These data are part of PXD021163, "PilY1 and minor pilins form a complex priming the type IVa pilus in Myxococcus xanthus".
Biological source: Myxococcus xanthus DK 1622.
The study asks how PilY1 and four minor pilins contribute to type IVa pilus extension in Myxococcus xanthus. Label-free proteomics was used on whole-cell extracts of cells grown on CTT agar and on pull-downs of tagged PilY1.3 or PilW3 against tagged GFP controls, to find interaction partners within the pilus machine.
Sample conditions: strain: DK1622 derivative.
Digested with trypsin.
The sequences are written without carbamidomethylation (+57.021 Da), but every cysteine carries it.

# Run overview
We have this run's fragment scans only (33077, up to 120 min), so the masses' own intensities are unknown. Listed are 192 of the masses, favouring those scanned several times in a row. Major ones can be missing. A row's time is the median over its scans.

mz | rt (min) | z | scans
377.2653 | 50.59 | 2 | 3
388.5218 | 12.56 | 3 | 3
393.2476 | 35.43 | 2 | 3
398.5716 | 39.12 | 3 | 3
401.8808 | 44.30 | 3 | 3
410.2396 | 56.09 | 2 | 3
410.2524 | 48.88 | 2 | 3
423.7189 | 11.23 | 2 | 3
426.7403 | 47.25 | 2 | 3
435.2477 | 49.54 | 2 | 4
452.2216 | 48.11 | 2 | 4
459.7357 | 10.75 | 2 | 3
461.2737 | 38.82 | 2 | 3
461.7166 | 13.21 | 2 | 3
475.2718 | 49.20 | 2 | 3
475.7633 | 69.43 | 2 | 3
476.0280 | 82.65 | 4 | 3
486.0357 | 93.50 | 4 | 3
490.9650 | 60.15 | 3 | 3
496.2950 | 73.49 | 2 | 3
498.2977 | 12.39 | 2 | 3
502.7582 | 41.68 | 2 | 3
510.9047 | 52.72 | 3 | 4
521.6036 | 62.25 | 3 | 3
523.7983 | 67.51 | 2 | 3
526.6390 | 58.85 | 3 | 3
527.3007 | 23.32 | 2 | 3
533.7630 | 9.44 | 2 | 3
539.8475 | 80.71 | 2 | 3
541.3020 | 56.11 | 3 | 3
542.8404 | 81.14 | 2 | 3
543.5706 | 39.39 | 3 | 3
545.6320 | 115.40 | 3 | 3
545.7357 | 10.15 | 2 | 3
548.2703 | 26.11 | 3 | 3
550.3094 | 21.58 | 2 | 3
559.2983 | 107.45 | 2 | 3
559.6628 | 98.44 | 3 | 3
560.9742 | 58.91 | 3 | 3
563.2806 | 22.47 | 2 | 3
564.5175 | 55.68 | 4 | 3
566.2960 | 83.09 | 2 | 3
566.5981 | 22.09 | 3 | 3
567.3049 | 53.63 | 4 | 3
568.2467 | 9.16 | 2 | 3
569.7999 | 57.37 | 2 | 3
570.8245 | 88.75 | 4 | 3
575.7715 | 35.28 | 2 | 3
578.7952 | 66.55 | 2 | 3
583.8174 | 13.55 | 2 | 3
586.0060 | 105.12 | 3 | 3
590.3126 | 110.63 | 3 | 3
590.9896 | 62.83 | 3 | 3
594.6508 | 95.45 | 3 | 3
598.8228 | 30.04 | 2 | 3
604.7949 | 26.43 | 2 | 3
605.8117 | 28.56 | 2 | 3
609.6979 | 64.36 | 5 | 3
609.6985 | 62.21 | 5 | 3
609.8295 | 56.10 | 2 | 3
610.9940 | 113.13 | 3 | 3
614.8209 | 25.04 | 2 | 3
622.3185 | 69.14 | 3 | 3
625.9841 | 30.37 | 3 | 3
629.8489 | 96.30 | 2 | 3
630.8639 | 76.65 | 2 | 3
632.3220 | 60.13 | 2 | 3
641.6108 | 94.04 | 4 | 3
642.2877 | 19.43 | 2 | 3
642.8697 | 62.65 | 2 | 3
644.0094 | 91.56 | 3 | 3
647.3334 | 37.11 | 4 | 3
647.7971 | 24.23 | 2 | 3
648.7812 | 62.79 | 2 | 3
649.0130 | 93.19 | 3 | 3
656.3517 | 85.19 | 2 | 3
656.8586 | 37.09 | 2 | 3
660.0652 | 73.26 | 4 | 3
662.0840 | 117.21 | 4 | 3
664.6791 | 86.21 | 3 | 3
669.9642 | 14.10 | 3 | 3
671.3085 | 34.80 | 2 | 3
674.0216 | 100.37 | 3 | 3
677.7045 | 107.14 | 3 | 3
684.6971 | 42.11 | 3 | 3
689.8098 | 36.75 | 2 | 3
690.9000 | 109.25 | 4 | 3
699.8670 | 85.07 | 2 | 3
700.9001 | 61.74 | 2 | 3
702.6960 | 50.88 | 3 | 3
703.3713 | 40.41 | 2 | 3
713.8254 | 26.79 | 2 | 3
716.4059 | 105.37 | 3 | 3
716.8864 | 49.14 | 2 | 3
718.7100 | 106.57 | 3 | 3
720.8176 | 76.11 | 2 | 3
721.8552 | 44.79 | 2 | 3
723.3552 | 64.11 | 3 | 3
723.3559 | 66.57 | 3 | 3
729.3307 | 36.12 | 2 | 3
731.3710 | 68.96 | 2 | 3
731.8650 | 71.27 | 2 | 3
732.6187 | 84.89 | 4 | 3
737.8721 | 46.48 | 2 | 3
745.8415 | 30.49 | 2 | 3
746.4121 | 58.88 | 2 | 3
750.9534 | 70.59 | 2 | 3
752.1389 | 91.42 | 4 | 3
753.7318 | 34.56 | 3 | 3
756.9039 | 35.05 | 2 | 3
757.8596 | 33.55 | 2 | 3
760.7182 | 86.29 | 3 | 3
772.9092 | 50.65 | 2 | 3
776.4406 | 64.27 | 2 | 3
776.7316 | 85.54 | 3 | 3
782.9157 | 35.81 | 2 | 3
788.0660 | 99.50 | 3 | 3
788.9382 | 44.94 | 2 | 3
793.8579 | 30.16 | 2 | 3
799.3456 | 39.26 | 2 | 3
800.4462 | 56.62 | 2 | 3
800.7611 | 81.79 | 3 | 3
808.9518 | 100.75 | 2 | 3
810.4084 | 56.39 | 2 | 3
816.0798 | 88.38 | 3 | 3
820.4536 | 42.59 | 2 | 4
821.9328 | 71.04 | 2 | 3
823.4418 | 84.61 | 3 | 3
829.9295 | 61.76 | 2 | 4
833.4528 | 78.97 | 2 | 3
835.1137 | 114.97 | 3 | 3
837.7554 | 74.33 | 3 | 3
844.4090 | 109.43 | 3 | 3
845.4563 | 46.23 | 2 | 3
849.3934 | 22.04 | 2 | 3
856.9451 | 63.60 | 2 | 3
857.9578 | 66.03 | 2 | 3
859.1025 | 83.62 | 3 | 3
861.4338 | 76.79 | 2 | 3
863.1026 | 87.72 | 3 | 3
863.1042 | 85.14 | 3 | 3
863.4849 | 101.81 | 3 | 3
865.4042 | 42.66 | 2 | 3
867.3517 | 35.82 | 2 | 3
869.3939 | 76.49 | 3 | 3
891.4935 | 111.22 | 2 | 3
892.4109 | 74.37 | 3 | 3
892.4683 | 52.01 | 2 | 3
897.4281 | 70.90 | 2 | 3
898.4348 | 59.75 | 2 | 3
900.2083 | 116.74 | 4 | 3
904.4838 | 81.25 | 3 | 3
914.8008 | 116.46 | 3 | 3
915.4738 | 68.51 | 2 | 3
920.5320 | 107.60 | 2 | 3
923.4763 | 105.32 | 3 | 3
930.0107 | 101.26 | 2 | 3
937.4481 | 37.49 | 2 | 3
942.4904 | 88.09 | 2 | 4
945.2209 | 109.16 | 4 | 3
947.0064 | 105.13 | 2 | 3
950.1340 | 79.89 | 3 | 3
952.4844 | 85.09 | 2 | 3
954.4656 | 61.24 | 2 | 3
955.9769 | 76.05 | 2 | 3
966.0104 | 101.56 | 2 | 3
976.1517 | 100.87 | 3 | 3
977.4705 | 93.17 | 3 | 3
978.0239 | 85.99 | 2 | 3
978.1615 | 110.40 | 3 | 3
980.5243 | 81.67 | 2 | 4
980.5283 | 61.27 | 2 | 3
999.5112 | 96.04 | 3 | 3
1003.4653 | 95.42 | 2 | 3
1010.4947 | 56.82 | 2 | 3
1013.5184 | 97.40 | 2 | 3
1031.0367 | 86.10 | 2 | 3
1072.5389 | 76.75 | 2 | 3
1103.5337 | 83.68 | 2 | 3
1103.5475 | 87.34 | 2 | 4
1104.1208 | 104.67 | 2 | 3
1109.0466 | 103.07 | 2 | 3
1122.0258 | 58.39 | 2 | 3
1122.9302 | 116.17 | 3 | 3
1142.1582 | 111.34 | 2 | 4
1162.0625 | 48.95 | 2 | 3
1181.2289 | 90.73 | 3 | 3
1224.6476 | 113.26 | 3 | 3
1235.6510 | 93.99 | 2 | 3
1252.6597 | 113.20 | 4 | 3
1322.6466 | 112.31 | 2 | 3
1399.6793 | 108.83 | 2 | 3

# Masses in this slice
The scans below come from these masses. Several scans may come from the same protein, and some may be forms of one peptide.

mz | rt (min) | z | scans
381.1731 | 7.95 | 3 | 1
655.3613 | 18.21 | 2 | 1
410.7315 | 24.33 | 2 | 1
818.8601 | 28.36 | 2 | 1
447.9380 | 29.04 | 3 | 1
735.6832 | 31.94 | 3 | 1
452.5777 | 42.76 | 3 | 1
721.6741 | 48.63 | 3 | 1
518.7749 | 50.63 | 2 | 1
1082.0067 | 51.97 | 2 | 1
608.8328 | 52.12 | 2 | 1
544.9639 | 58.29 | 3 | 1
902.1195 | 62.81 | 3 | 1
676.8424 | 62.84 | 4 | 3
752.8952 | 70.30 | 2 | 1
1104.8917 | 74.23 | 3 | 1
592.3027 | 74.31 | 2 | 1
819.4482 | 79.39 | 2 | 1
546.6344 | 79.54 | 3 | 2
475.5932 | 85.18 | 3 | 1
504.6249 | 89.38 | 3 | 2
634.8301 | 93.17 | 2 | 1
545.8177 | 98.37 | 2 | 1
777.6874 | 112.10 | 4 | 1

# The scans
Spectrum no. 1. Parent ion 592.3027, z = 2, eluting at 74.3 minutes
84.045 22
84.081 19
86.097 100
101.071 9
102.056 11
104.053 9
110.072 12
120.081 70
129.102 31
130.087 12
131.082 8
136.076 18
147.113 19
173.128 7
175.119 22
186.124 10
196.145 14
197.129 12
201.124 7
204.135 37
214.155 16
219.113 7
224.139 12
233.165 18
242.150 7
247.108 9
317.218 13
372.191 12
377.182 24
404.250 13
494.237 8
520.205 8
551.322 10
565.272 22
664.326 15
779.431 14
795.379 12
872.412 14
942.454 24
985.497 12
Ranked matches: {"QLFMVAGFDR": "confident, 99%"}
From: Aspartate--tRNA(Asp/Asn) ligase (aspS, Q1D3C3)
Annotated peaks: 175.119 = y1+, 494.237 = y4+, 565.272 = y5+, 795.379 = y7+, 942.454 = y8+, 242.150 = b2+, 224.139 = b2-H2O+, 372.191 = b3-NH3+, 101.071 = a1+, 214.155 = a2+, 84.045 = immonium Q-NH3, 86.097 = immonium L/I, 104.053 = immonium M, 120.081 = immonium F

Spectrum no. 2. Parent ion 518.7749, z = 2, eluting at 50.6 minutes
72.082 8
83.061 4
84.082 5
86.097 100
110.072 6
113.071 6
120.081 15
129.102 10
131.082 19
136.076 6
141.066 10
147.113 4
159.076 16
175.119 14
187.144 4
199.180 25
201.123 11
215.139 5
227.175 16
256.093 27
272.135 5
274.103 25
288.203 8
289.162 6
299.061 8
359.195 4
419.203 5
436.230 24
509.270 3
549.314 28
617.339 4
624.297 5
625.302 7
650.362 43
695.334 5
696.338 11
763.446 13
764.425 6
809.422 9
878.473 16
Ranked matches: {"ASDLTIFNR": "confident, 99%"}
From: Aspartate--tRNA(Asp/Asn) ligase (aspS, Q1D3C3)
Annotated peaks: 175.119 = y1+, 289.162 = y2+, 436.230 = y3+, 549.314 = y4+, 650.362 = y5+, 763.446 = y6+, 878.473 = y7+, 159.076 = b2+, 274.103 = b3+, 272.135 = y2-NH3+, 419.203 = y3-NH3+, 141.066 = b2-H2O+, 256.093 = b3-H2O+, 131.082 = a2+, 187.144 = LT-CO internal, 215.139 = LT internal, 86.097 = immonium L/I, 120.081 = immonium F

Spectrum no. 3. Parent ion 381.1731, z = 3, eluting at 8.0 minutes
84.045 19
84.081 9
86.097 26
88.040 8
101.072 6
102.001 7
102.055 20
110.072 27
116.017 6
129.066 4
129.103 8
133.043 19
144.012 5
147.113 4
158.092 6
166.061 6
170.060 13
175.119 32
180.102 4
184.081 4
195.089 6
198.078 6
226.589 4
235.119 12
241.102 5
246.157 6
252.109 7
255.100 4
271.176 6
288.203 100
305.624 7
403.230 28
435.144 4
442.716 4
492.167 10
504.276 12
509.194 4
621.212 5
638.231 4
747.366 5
Ranked matches: {"CPHGGETDLR": "confident, 99%"}
From: Transcriptional regulator MrpC (mrpC, Q1D244)
Annotated peaks: 175.119 = y1+, 288.203 = y2+, 403.230 = y3+, 504.276 = y4+, 747.366 = y7+, 442.716 = y8++, 198.078 = b3++, 226.589 = b4++, 509.194 = b5+, 255.100 = b5++, 638.231 = b6+, 158.092 = y1-NH3+, 271.176 = y2-NH3+, 133.043 = a1+, 195.089 = HG internal, 235.119 = PH internal, 252.109 = HGG internal, 84.045 = immonium E-H2O, 86.097 = immonium L/I, 88.040 = immonium D, 102.055 = immonium E, 110.072 = immonium H

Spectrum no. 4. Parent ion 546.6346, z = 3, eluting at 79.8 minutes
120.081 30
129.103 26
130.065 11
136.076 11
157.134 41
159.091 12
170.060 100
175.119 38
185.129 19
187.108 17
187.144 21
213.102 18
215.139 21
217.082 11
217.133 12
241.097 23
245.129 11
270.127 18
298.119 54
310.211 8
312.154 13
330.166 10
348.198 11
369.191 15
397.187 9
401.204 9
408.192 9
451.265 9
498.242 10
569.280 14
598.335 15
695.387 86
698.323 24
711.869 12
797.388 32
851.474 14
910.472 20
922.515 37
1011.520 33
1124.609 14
Ranked matches: {"LADTLLTLVEAHGER": "confident, 99%"}
From: Transcriptional regulator MrpC (mrpC, Q1D244)
Annotated peaks: 175.119 = y1+, 498.242 = y4+, 569.280 = y5+, 698.323 = y6+, 797.388 = y7+, 910.472 = y8+, 1011.520 = y9+, 1124.609 = y10+, 185.129 = b2+, 401.204 = b4+, 157.134 = a2+, 312.154 = DTL-H2O internal, 330.166 = DTL internal

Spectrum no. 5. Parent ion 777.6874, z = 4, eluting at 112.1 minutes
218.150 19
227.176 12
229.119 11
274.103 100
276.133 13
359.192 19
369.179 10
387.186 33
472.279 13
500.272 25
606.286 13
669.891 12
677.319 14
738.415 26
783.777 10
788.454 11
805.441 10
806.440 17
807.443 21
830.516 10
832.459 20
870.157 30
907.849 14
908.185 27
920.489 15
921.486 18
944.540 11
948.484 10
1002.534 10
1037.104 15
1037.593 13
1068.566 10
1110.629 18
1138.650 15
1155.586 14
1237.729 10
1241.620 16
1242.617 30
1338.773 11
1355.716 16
Ranked matches: {"TGDLLLFQFGKEALVHTVMANLRVHVAK": "fairly confident, 90%"}
From: Aspartate--tRNA(Asp/Asn) ligase (aspS, Q1D3C3)
Annotated peaks: 218.150 = y2+, 1138.650 = y10+, 1237.729 = y11+, 1338.773 = y12+, 669.891 = y12++, 738.415 = y13++, 944.540 = y17++, 1037.104 = y19++, 1110.629 = y20++, 832.459 = y22+++, 870.157 = y23+++, 907.849 = y24+++, 274.103 = b3+, 387.186 = b4+, 500.272 = b5+, 369.179 = b4-H2O+, 359.192 = a4+, 472.279 = a5+, 227.176 = LL internal, 229.119 = DL internal, 276.133 = FQ internal, 908.185 = y24+++ isotope

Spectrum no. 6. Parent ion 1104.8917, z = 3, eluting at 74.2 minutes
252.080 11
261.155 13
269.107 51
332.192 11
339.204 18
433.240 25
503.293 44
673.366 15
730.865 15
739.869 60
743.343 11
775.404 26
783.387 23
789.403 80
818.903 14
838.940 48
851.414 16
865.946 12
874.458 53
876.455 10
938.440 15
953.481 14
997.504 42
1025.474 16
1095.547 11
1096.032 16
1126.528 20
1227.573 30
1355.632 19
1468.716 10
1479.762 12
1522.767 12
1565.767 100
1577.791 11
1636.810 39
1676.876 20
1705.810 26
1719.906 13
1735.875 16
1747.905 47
Ranked matches: {"MHGFNRPLGPIGSNVVAPLQTTSSGMMVTANK": "confident, 99%"}
From: Transcriptional regulator MrpC (mrpC, Q1D244)
Annotated peaks: 261.155 = y2+, 332.192 = y3+, 433.240 = y4+, 851.414 = y8+, 938.440 = y9+, 1025.474 = y10+, 1126.528 = y11+, 1227.573 = y12+, 1355.632 = y13+, 1468.716 = y14+, 1565.767 = y15+, 783.387 = y15++, 1636.810 = y16+, 818.903 = y16++, 1735.875 = y17+, 1522.767 = y30++, 269.107 = b2+, 743.343 = b6+, 953.481 = b8+, 739.869 = b14++, 1577.791 = b15+, 789.403 = b15++, 1676.876 = b16+, 838.940 = b16++, 1747.905 = b17+, 874.458 = b17++, 730.865 = b14-H2O++, 865.946 = b17-NH3++, 1719.906 = a17+, 339.204 = PLQ internal

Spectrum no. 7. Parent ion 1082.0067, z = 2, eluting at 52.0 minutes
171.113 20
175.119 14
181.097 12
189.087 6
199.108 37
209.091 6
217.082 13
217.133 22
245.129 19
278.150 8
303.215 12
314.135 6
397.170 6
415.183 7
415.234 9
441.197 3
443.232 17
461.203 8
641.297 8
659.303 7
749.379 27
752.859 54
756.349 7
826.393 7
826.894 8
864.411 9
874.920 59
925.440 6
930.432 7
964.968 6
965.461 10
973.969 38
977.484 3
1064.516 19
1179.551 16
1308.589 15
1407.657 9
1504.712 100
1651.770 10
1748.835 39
Ranked matches: {"SEPTPFPVEDSIDTSEEKR": "confident, 99%"}
From: Aspartate--tRNA(Asp/Asn) ligase (aspS, Q1D3C3)
Annotated peaks: 175.119 = y1+, 303.215 = y2+, 749.379 = y6+, 864.411 = y7+, 977.484 = y8+, 1064.516 = y9+, 1179.551 = y10+, 1308.589 = y11+, 1407.657 = y12+, 1504.712 = y13+, 752.859 = y13++, 1651.770 = y14+, 826.393 = y14++, 1748.835 = y15+, 874.920 = y15++, 925.440 = y16++, 973.969 = y17++, 217.082 = b2+, 314.135 = b3+, 415.183 = b4+, 659.303 = b6+, 756.349 = b7+, 415.234 = y3-NH3+, 964.968 = y17-H2O++, 965.461 = y17-NH3++, 397.170 = b4-H2O+, 641.297 = b6-H2O+, 189.087 = a2+, 171.113 = PT-CO internal, 181.097 = PT-H2O internal, 199.108 = PT internal, 217.133 = PF-CO internal, 245.129 = PF internal, 441.197 = PVED internal, 443.232 = PTPF internal, 826.894 = y14++ isotope

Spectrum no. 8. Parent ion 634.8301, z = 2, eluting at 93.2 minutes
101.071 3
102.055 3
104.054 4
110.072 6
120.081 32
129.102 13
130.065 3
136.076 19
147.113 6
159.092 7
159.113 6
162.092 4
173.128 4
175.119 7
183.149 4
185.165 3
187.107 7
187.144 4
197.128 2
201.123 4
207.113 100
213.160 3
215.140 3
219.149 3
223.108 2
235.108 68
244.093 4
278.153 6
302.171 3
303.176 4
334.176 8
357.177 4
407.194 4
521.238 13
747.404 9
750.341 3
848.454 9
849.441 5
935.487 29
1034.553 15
Ranked matches: {"SFVSTLINEMK": "confident, 99%"}
From: Transcriptional regulator MrpC (mrpC, Q1D244)
Annotated peaks: 147.113 = y1+, 278.153 = y2+, 407.194 = y3+, 521.238 = y4+, 747.404 = y6+, 848.454 = y7+, 935.487 = y8+, 1034.553 = y9+, 235.108 = b2+, 334.176 = b3+, 129.102 = y1-H2O+, 207.113 = a2+, 159.113 = VS-CO internal, 187.107 = VS internal, 187.144 = TL-CO internal, 197.128 = TL-H2O internal, 215.140 = TL internal, 244.093 = NE internal, 302.171 = STL internal, 357.177 = INE internal, 102.055 = immonium E, 104.054 = immonium M, 120.081 = immonium F

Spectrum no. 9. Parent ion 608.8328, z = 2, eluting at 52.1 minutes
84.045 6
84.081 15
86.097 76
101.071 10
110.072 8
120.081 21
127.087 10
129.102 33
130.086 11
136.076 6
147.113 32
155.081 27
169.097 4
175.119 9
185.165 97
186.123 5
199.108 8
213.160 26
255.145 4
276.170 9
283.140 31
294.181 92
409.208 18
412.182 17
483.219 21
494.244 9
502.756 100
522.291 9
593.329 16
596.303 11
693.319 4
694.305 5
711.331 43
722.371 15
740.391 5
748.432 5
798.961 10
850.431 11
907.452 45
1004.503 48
Ranked matches: {"LVPGQEAIDFK": "confident, 99%"}
From: Transcriptional regulator MrpC (mrpC, Q1D244)
Annotated peaks: 147.113 = y1+, 294.181 = y2+, 409.208 = y3+, 522.291 = y4+, 593.329 = y5+, 722.371 = y6+, 850.431 = y7+, 907.452 = y8+, 1004.503 = y9+, 502.756 = y9++, 213.160 = b2+, 129.102 = y1-H2O+, 130.086 = y1-NH3+, 276.170 = y2-H2O+, 494.244 = y9-NH3++, 185.165 = a2+, 127.087 = PG-CO internal, 155.081 = PG internal, 283.140 = PGQ internal, 412.182 = PGQE internal, 483.219 = PGQEA internal, 596.303 = PGQEAI internal, 84.045 = immonium E-H2O, 84.081 = immonium K-NH3, 86.097 = immonium L/I, 101.071 = immonium Q, 120.081 = immonium F

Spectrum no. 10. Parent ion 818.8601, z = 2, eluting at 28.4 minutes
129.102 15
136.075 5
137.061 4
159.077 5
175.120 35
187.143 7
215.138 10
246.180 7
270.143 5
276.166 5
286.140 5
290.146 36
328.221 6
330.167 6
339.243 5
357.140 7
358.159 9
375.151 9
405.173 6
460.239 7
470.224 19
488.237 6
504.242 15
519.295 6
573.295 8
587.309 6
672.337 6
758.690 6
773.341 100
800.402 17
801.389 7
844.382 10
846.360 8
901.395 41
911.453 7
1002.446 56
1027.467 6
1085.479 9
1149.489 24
Ranked matches: {"TGTDLM[Oxidation]TGAPGDVDDR": "confident, 99%"}
From: Aspartate--tRNA(Asp/Asn) ligase (aspS, Q1D3C3)
Annotated peaks: 175.120 = y1+, 290.146 = y2+, 405.173 = y3+, 504.242 = y4+, 773.341 = y7+, 844.382 = y8+, 901.395 = y9+, 1002.446 = y10+, 1149.489 = y11+, 159.077 = b2+, 375.151 = b4+, 488.237 = b5+, 1085.479 = y11-CH4SO+, 357.140 = b4-H2O+, 470.224 = b5-H2O+, 846.360 = b9-H2O+, 460.239 = a5+, 330.167 = TDL internal

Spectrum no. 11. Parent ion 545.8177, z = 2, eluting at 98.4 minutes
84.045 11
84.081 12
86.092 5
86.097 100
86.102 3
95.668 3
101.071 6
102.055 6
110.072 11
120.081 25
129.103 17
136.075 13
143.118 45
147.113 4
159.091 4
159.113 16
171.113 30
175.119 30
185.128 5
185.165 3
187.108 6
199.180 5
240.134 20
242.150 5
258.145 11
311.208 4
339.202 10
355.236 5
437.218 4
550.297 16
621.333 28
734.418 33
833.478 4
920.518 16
Ranked matches: {"GLSVLALFDR": "confident, 99%"}
From: Signal transduction histidine-protein kinase/phosphatase MprB (MXAN_5184, Q1D1Y6)
Annotated peaks: 175.119 = y1+, 437.218 = y3+, 550.297 = y4+, 621.333 = y5+, 734.418 = y6+, 920.518 = y8+, 171.113 = b2+, 258.145 = b3+, 240.134 = b3-H2O+, 339.202 = b4-H2O+, 143.118 = a2+, 159.113 = SV-CO internal, 185.128 = LA internal, 187.108 = SV internal, 86.097 = immonium L/I, 120.081 = immonium F

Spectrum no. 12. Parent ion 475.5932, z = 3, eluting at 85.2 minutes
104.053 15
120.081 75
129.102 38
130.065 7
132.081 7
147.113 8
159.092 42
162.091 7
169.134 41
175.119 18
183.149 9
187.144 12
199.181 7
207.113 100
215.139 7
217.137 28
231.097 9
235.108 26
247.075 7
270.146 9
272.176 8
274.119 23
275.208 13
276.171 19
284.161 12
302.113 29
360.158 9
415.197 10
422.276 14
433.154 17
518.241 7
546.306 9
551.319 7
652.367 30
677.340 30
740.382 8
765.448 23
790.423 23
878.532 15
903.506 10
Compared with scan 8, this peptide measures about 156.11 Da heavier. Recurring here: scan 8's b2+. Moved by the same mass: that scan's y4+ to 677.340 (y5+ here), y6+ to 903.506 (y7+ here).
Ranked matches: {"SFVSTLINEMKR": "fairly confident, 90%"}
From: Transcriptional regulator MrpC (mrpC, Q1D244)
Annotated peaks: 175.119 = y1+, 677.340 = y5+, 790.423 = y6+, 903.506 = y7+, 235.108 = b2+, 207.113 = a2+, 104.053 = immonium M, 120.081 = immonium F
Probable co-eluting peptide: IMDWLITEFKK (3+, m/z 475.26): 147.113 = y1+, 275.208 = y2+, 360.158 = b3+, 422.276 = y3+, 551.319 = y4+, 652.367 = y5+, 765.448 = y6+, 878.532 = y7+

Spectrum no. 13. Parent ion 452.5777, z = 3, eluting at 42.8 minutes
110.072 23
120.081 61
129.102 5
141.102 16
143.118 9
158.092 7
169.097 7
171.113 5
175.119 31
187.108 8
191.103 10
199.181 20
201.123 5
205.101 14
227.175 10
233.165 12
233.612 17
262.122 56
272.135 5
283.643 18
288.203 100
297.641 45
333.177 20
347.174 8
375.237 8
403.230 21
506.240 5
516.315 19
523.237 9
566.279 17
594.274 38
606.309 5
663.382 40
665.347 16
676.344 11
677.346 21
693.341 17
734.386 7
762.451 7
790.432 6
Ranked matches: {"RDHGGAVFIDLR": "confident, 99%"}
From: Aspartate--tRNA(Asp/Asn) ligase (aspS, Q1D3C3)
Annotated peaks: 175.119 = y1+, 288.203 = y2+, 403.230 = y3+, 516.315 = y4+, 663.382 = y5+, 762.451 = y6+, 272.135 = b2+, 205.101 = b3++, 233.612 = b4++, 523.237 = b5+, 262.122 = b5++, 594.274 = b6+, 297.641 = b6++, 693.341 = b7+, 347.174 = b7++, 158.092 = y1-NH3+, 566.279 = a6+, 665.347 = a7+, 143.118 = AV-CO internal, 171.113 = AV internal, 110.072 = immonium H, 120.081 = immonium F

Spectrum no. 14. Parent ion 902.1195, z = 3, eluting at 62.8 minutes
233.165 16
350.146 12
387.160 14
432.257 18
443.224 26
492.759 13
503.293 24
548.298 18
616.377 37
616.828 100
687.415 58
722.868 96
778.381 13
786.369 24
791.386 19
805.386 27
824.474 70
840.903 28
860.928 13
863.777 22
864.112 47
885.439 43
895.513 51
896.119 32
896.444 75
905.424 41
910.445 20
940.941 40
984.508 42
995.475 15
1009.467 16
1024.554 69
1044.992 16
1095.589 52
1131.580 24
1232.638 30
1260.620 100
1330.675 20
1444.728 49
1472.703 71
Ranked matches: {"DRDGLTQVVFEPDHAEAHALAGSLR": "confident, 99%"}
From: Aspartate--tRNA(Asp/Asn) ligase (aspS, Q1D3C3)
Annotated peaks: 432.257 = y4+, 503.293 = y5+, 616.377 = y6+, 687.415 = y7+, 824.474 = y8+, 895.513 = y9+, 1024.554 = y10+, 1095.589 = y11+, 548.298 = y11++, 1232.638 = y12+, 616.828 = y12++, 1444.728 = y14+, 722.868 = y14++, 860.928 = y16++, 863.777 = y24+++, 387.160 = b3+, 786.369 = b7+, 885.439 = b8+, 443.224 = b8++, 984.508 = b9+, 492.759 = b9++, 1131.580 = b10+, 1260.620 = b11+, 1472.703 = b13+, 805.386 = b14++, 840.903 = b15++, 905.424 = b16++, 940.941 = b17++, 1009.467 = b18++, 1044.992 = b19++, 778.381 = y15-H2O++, 896.119 = parent-H2O+++, 896.444 = parent-NH3+++, 350.146 = PDH internal, 864.112 = y24+++ isotope

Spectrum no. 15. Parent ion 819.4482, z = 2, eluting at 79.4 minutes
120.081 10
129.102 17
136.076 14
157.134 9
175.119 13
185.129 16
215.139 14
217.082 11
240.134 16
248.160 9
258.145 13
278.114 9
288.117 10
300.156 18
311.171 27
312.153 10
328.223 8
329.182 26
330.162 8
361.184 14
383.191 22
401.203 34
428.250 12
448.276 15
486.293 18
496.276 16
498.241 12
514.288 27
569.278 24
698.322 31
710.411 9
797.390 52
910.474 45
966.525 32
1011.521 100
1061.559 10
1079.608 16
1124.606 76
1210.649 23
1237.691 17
Same neutral mass as scan 4, in a different charge state and at about the same time. Shared peaks include scan 4's y1+, y4+, y5+, y6+, y7+, y8+, y9+ and y10+.
Ranked matches: {"LADTLLTLVEAHGER": "confident, 99%"}
From: Transcriptional regulator MrpC (mrpC, Q1D244)
Annotated peaks: 175.119 = y1+, 361.184 = y3+, 498.241 = y4+, 569.278 = y5+, 698.322 = y6+, 797.390 = y7+, 910.474 = y8+, 1011.521 = y9+, 1124.606 = y10+, 1237.691 = y11+, 185.129 = b2+, 300.156 = b3+, 401.203 = b4+, 514.288 = b5+, 383.191 = b4-H2O+, 496.276 = b5-H2O+, 710.411 = b7-H2O+, 157.134 = a2+, 486.293 = a5+, 215.139 = TL internal, 217.082 = DT internal, 288.117 = ADT internal, 328.223 = TLL internal

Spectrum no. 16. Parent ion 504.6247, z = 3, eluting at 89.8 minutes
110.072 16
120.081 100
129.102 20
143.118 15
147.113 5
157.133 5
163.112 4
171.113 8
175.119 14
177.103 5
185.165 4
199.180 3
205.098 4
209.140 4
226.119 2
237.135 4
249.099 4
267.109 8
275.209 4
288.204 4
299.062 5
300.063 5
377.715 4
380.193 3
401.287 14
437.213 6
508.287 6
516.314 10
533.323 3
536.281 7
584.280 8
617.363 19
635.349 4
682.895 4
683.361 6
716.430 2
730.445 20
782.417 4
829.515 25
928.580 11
Ranked matches: {"FGLEHVVLTDLIR": "confident, 99%"}
From: Aspartate--tRNA(Asp/Asn) ligase (aspS, Q1D3C3)
Annotated peaks: 175.119 = y1+, 288.204 = y2+, 401.287 = y3+, 516.314 = y4+, 617.363 = y5+, 730.445 = y6+, 829.515 = y7+, 928.580 = y8+, 533.323 = y9++, 682.895 = y12++, 205.098 = b2+, 584.280 = b5+, 683.361 = b6+, 782.417 = b7+, 177.103 = a2+, 143.118 = GL-CO internal, 171.113 = GL internal, 209.140 = HV-CO internal, 237.135 = HV internal, 249.099 = EH-H2O internal, 267.109 = EH internal, 380.193 = LEH internal, 437.213 = GLEH internal, 110.072 = immonium H, 120.081 = immonium F

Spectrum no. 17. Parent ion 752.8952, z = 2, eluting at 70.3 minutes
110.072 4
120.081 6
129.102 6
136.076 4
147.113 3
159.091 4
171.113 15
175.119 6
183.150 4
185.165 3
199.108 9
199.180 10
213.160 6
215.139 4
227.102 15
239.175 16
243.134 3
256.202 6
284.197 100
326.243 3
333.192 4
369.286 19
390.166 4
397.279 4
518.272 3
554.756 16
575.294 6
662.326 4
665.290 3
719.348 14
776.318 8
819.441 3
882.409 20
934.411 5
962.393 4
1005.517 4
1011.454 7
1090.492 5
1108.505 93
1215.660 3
Ranked matches: {"LGLIPEYGSGGQWK": "confident, 99%"}
From: Aspartate--tRNA(Asp/Asn) ligase (aspS, Q1D3C3)
Annotated peaks: 147.113 = y1+, 333.192 = y2+, 518.272 = y4+, 575.294 = y5+, 662.326 = y6+, 719.348 = y7+, 882.409 = y8+, 1011.454 = y9+, 1108.505 = y10+, 554.756 = y10++, 171.113 = b2+, 284.197 = b3+, 397.279 = b4+, 129.102 = y1-H2O+, 1090.492 = y10-H2O+, 256.202 = a3+, 369.286 = a4+, 199.108 = PE-CO internal, 227.102 = PE internal, 390.166 = PEY internal, 136.076 = immonium Y, 159.091 = immonium W

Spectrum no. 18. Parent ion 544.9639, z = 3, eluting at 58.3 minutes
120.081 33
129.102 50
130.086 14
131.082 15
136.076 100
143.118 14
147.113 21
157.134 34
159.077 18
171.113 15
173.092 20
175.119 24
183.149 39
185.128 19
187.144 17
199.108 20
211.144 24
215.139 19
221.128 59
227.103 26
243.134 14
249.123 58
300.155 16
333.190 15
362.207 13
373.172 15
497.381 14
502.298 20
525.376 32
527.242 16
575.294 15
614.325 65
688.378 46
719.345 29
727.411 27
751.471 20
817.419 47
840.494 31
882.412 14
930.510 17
Compared with scan 17, the neutral mass is about 128.09 Da heavier. Shared peaks include scan 17's y1+, y2+, y5+, y7+ and y8+. Shifted by that mass: scan 17's b4+ to 525.376 (b5+ here).
Ranked matches: {"KLGLIPEYGSGGQWK": "fairly confident, 90%"}
From: Aspartate--tRNA(Asp/Asn) ligase (aspS, Q1D3C3)
Annotated peaks: 147.113 = y1+, 333.190 = y2+, 575.294 = y5+, 719.345 = y7+, 882.412 = y8+, 525.376 = b5+, 751.471 = b7+, 129.102 = y1-H2O+, 130.086 = y1-NH3+, 497.381 = a5+, 136.076 = immonium Y

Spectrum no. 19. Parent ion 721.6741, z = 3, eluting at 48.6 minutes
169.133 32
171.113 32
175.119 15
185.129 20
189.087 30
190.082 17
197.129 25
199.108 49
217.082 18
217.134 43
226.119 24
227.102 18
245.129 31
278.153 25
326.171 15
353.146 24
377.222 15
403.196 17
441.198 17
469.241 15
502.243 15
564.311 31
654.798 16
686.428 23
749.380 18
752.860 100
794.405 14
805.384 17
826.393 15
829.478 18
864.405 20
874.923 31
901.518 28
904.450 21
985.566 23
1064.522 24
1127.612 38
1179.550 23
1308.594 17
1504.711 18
The same neutral mass as scan 7, at another charge, but 3 min earlier. The peaks in common include scan 7's y7+, y9+, y10+, y11+, y13+, y13++, y14++ and y15++.
Ranked matches: {"SEPTPFPVEDSIDTSEEKR": "confident, 99%"}
From: Aspartate--tRNA(Asp/Asn) ligase (aspS, Q1D3C3)
Annotated peaks: 175.119 = y1+, 749.380 = y6+, 864.405 = y7+, 1064.522 = y9+, 1179.550 = y10+, 1308.594 = y11+, 654.798 = y11++, 1504.711 = y13+, 752.860 = y13++, 826.393 = y14++, 874.923 = y15++, 217.082 = b2+, 189.087 = a2+, 326.171 = PVE internal, 441.198 = PVED internal
Probable co-eluting peptide: VPQGSEPVKNPEGSAPLVVMK (3+, m/z 721.72): 197.129 = b2+, 278.153 = y2+, 377.222 = y3+, 469.241 = b5+, 686.428 = y6+, 794.405 = b8+, 901.518 = y9+, 1127.612 = y11+

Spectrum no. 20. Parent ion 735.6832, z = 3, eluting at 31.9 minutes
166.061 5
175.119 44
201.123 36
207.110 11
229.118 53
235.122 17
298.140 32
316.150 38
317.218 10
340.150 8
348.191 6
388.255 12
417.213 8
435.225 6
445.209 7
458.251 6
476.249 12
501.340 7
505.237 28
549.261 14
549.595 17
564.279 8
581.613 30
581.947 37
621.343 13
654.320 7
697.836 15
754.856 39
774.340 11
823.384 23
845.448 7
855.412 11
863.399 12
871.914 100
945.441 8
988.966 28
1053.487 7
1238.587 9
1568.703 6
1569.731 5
Ranked matches: {"VESFPHNSTIYRPGDNTDR": "confident, 99%"}
From: Transcriptional regulator MrpC (mrpC, Q1D244)
Annotated peaks: 175.119 = y1+, 505.237 = y4+, 774.340 = y7+, 654.320 = y11++, 697.836 = y12++, 754.856 = y13++, 823.384 = y14++, 871.914 = y15++, 945.441 = y16++, 988.966 = y17++, 1053.487 = y18++, 229.118 = b2+, 316.150 = b3+, 863.399 = y15-NH3++, 298.140 = b3-H2O+, 445.209 = b4-H2O+, 201.123 = a2+

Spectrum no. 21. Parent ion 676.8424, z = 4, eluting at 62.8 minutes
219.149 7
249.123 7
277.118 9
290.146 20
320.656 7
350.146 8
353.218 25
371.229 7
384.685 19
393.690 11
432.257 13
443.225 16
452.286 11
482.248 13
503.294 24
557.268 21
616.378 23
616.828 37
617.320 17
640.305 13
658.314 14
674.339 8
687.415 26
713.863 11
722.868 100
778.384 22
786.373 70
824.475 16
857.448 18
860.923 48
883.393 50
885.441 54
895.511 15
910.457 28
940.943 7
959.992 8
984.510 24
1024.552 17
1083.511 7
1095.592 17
Same neutral mass as scan 14, in a different charge state and at about the same time. Shared peaks include scan 14's y7+, y8+, y9+, y10+, y11+, y12++, y14++ and y16++.
Ranked matches: {"DRDGLTQVVFEPDHAEAHALAGSLR": "confident, 99%"}
From: Aspartate--tRNA(Asp/Asn) ligase (aspS, Q1D3C3)
Annotated peaks: 432.257 = y4+, 503.294 = y5+, 616.378 = y6+, 687.415 = y7+, 824.475 = y8+, 895.511 = y9+, 1024.552 = y10+, 1095.592 = y11+, 616.828 = y12++, 674.339 = y13++, 722.868 = y14++, 482.248 = y14+++, 860.923 = y16++, 910.457 = y17++, 959.992 = y18++, 557.268 = b5+, 658.314 = b6+, 786.373 = b7+, 393.690 = b7++, 885.441 = b8+, 443.225 = b8++, 984.510 = b9+, 940.943 = b17++, 713.863 = y14-H2O++, 778.384 = y15-H2O++, 640.305 = b6-H2O+, 320.656 = b6-H2O++, 384.685 = b7-H2O++, 857.448 = a8+, 249.123 = FE-CO internal, 277.118 = FE internal, 350.146 = PDH internal

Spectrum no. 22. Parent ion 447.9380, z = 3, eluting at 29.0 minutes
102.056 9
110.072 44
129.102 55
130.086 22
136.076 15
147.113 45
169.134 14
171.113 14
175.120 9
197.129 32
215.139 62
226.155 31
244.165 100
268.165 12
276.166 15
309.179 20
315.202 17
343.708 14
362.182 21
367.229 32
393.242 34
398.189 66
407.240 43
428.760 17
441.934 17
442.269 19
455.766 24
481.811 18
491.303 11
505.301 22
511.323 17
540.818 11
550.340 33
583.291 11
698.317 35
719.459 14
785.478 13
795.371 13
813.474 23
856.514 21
Ranked matches: {"EIHVRPVPVAPK": "confident, 99%"}
From: Aspartate--tRNA(Asp/Asn) ligase (aspS, Q1D3C3)
Annotated peaks: 147.113 = y1+, 244.165 = y2+, 315.202 = y3+, 511.323 = y5+, 481.811 = y9++, 550.340 = y10++, 367.229 = y10+++, 129.102 = y1-H2O+, 130.086 = y1-NH3+, 226.155 = y2-H2O+, 362.182 = b3-H2O+, 309.179 = b5-H2O++, 813.474 = b7-H2O+, 407.240 = b7-H2O++, 455.766 = b8-H2O++, 505.301 = b9-H2O++, 540.818 = b10-H2O++, 102.056 = a1+, 215.139 = a2+, 441.934 = parent-H2O+++, 169.134 = PV-CO internal, 171.113 = VA internal, 197.129 = PV internal, 268.165 = PVA internal, 110.072 = immonium H, 442.269 = parent-H2O+++ isotope

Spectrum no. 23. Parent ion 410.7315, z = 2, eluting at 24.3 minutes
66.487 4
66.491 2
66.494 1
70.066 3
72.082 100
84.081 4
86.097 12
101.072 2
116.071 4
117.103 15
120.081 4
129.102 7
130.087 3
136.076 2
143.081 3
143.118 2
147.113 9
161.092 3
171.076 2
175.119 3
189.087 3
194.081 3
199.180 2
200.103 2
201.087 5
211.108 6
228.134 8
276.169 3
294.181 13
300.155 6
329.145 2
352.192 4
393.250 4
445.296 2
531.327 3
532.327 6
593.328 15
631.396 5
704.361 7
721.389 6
Ranked matches: {"VQAEVFK": "confident, 99%"}
From: Aspartate--tRNA(Asp/Asn) ligase (aspS, Q1D3C3)
Annotated peaks: 147.113 = y1+, 294.181 = y2+, 393.250 = y3+, 593.328 = y5+, 721.389 = y6+, 228.134 = b2+, 129.102 = y1-H2O+, 130.087 = y1-NH3+, 276.169 = y2-H2O+, 704.361 = y6-NH3+, 352.192 = y6-H2O++, 211.108 = b2-NH3+, 200.103 = QA internal, 201.087 = AE internal, 300.155 = AEV internal, 329.145 = QAE internal, 72.082 = immonium V, 84.081 = immonium K-NH3, 101.072 = immonium Q, 120.081 = immonium F

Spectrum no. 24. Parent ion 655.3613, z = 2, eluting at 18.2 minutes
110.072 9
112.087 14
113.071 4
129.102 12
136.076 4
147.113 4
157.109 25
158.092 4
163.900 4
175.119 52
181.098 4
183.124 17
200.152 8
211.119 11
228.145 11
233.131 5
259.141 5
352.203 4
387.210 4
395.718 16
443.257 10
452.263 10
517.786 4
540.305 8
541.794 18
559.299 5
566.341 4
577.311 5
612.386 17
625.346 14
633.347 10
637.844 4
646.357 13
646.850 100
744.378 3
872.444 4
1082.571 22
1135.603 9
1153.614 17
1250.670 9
Ranked matches: {"RAPLQHSLMTR": "confident, 99%"}
From: Aspartate--tRNA(Asp/Asn) ligase (aspS, Q1D3C3)
Annotated peaks: 175.119 = y1+, 744.378 = y6+, 872.444 = y7+, 1082.571 = y9+, 541.794 = y9++, 1153.614 = y10+, 577.311 = y10++, 228.145 = b2+, 566.341 = b5+, 352.203 = b6++, 395.718 = b7++, 452.263 = b8++, 517.786 = b9++, 1135.603 = b10+, 157.109 = y1-H2O+, 158.092 = y1-NH3+, 259.141 = y2-NH3+, 211.119 = b2-NH3+, 387.210 = b7-NH3++, 443.257 = b8-H2O++, 559.299 = b10-H2O++, 200.152 = a2+, 646.357 = parent-H2O++, 646.850 = parent-NH3++, 110.072 = immonium H, 112.087 = immonium R-NH3

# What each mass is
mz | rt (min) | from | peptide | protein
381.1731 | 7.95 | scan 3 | CPHGGETDLR | mrpC
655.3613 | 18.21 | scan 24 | RAPLQHSLMTR | aspS
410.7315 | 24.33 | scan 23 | VQAEVFK | aspS
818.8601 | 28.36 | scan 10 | TGTDLM[Oxidation]TGAPGDVDDR | aspS
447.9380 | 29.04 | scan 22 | EIHVRPVPVAPK | aspS
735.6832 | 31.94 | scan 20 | VESFPHNSTIYRPGDNTDR | mrpC
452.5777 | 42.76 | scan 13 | RDHGGAVFIDLR | aspS
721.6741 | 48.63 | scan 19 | SEPTPFPVEDSIDTSEEKR | aspS
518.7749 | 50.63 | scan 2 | ASDLTIFNR | aspS
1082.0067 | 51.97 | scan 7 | SEPTPFPVEDSIDTSEEKR | aspS
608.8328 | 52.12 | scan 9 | LVPGQEAIDFK | mrpC
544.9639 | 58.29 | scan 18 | KLGLIPEYGSGGQWK | aspS
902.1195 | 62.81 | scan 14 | DRDGLTQVVFEPDHAEAHALAGSLR | aspS
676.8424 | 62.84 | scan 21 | DRDGLTQVVFEPDHAEAHALAGSLR | aspS
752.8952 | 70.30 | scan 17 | LGLIPEYGSGGQWK | aspS
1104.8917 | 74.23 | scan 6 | MHGFNRPLGPIGSNVVAPLQTTSSGMMVTANK | mrpC
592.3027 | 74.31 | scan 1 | QLFMVAGFDR | aspS
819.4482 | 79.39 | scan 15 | LADTLLTLVEAHGER | mrpC
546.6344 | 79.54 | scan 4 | LADTLLTLVEAHGER | mrpC
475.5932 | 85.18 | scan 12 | SFVSTLINEMKR | mrpC
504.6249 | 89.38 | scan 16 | FGLEHVVLTDLIR | aspS
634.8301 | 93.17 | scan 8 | SFVSTLINEMK | mrpC
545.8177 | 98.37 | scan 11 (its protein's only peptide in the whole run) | GLSVLALFDR | Signal transduction histidine-protein kinase/phosphatase MprB (Q1D1Y6) (rests on one peptide)
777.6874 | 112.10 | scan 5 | TGDLLLFQFGKEALVHTVMANLRVHVAK | aspS

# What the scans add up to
- Scans 1, 2, 5, 7, 10, 13, 14, 16, 17, 18, 19, 21, 22, 23 and 24: 13 peptides of Aspartate--tRNA(Asp/Asn) ligase (aspS, Q1D3C3). These scans cover residues 37-73, 104-131, 141-151, 209-218, 299-311, 399-441, 511-517, 575-590 and 594-605 of its 606 residues.
- Scans 3, 4, 6, 8, 9, 12, 15 and 20: 7 peptides of Transcriptional regulator MrpC (mrpC, Q1D244). These scans cover residues 1-43, 48-66, 170-194 and 210-221 of its 248 residues.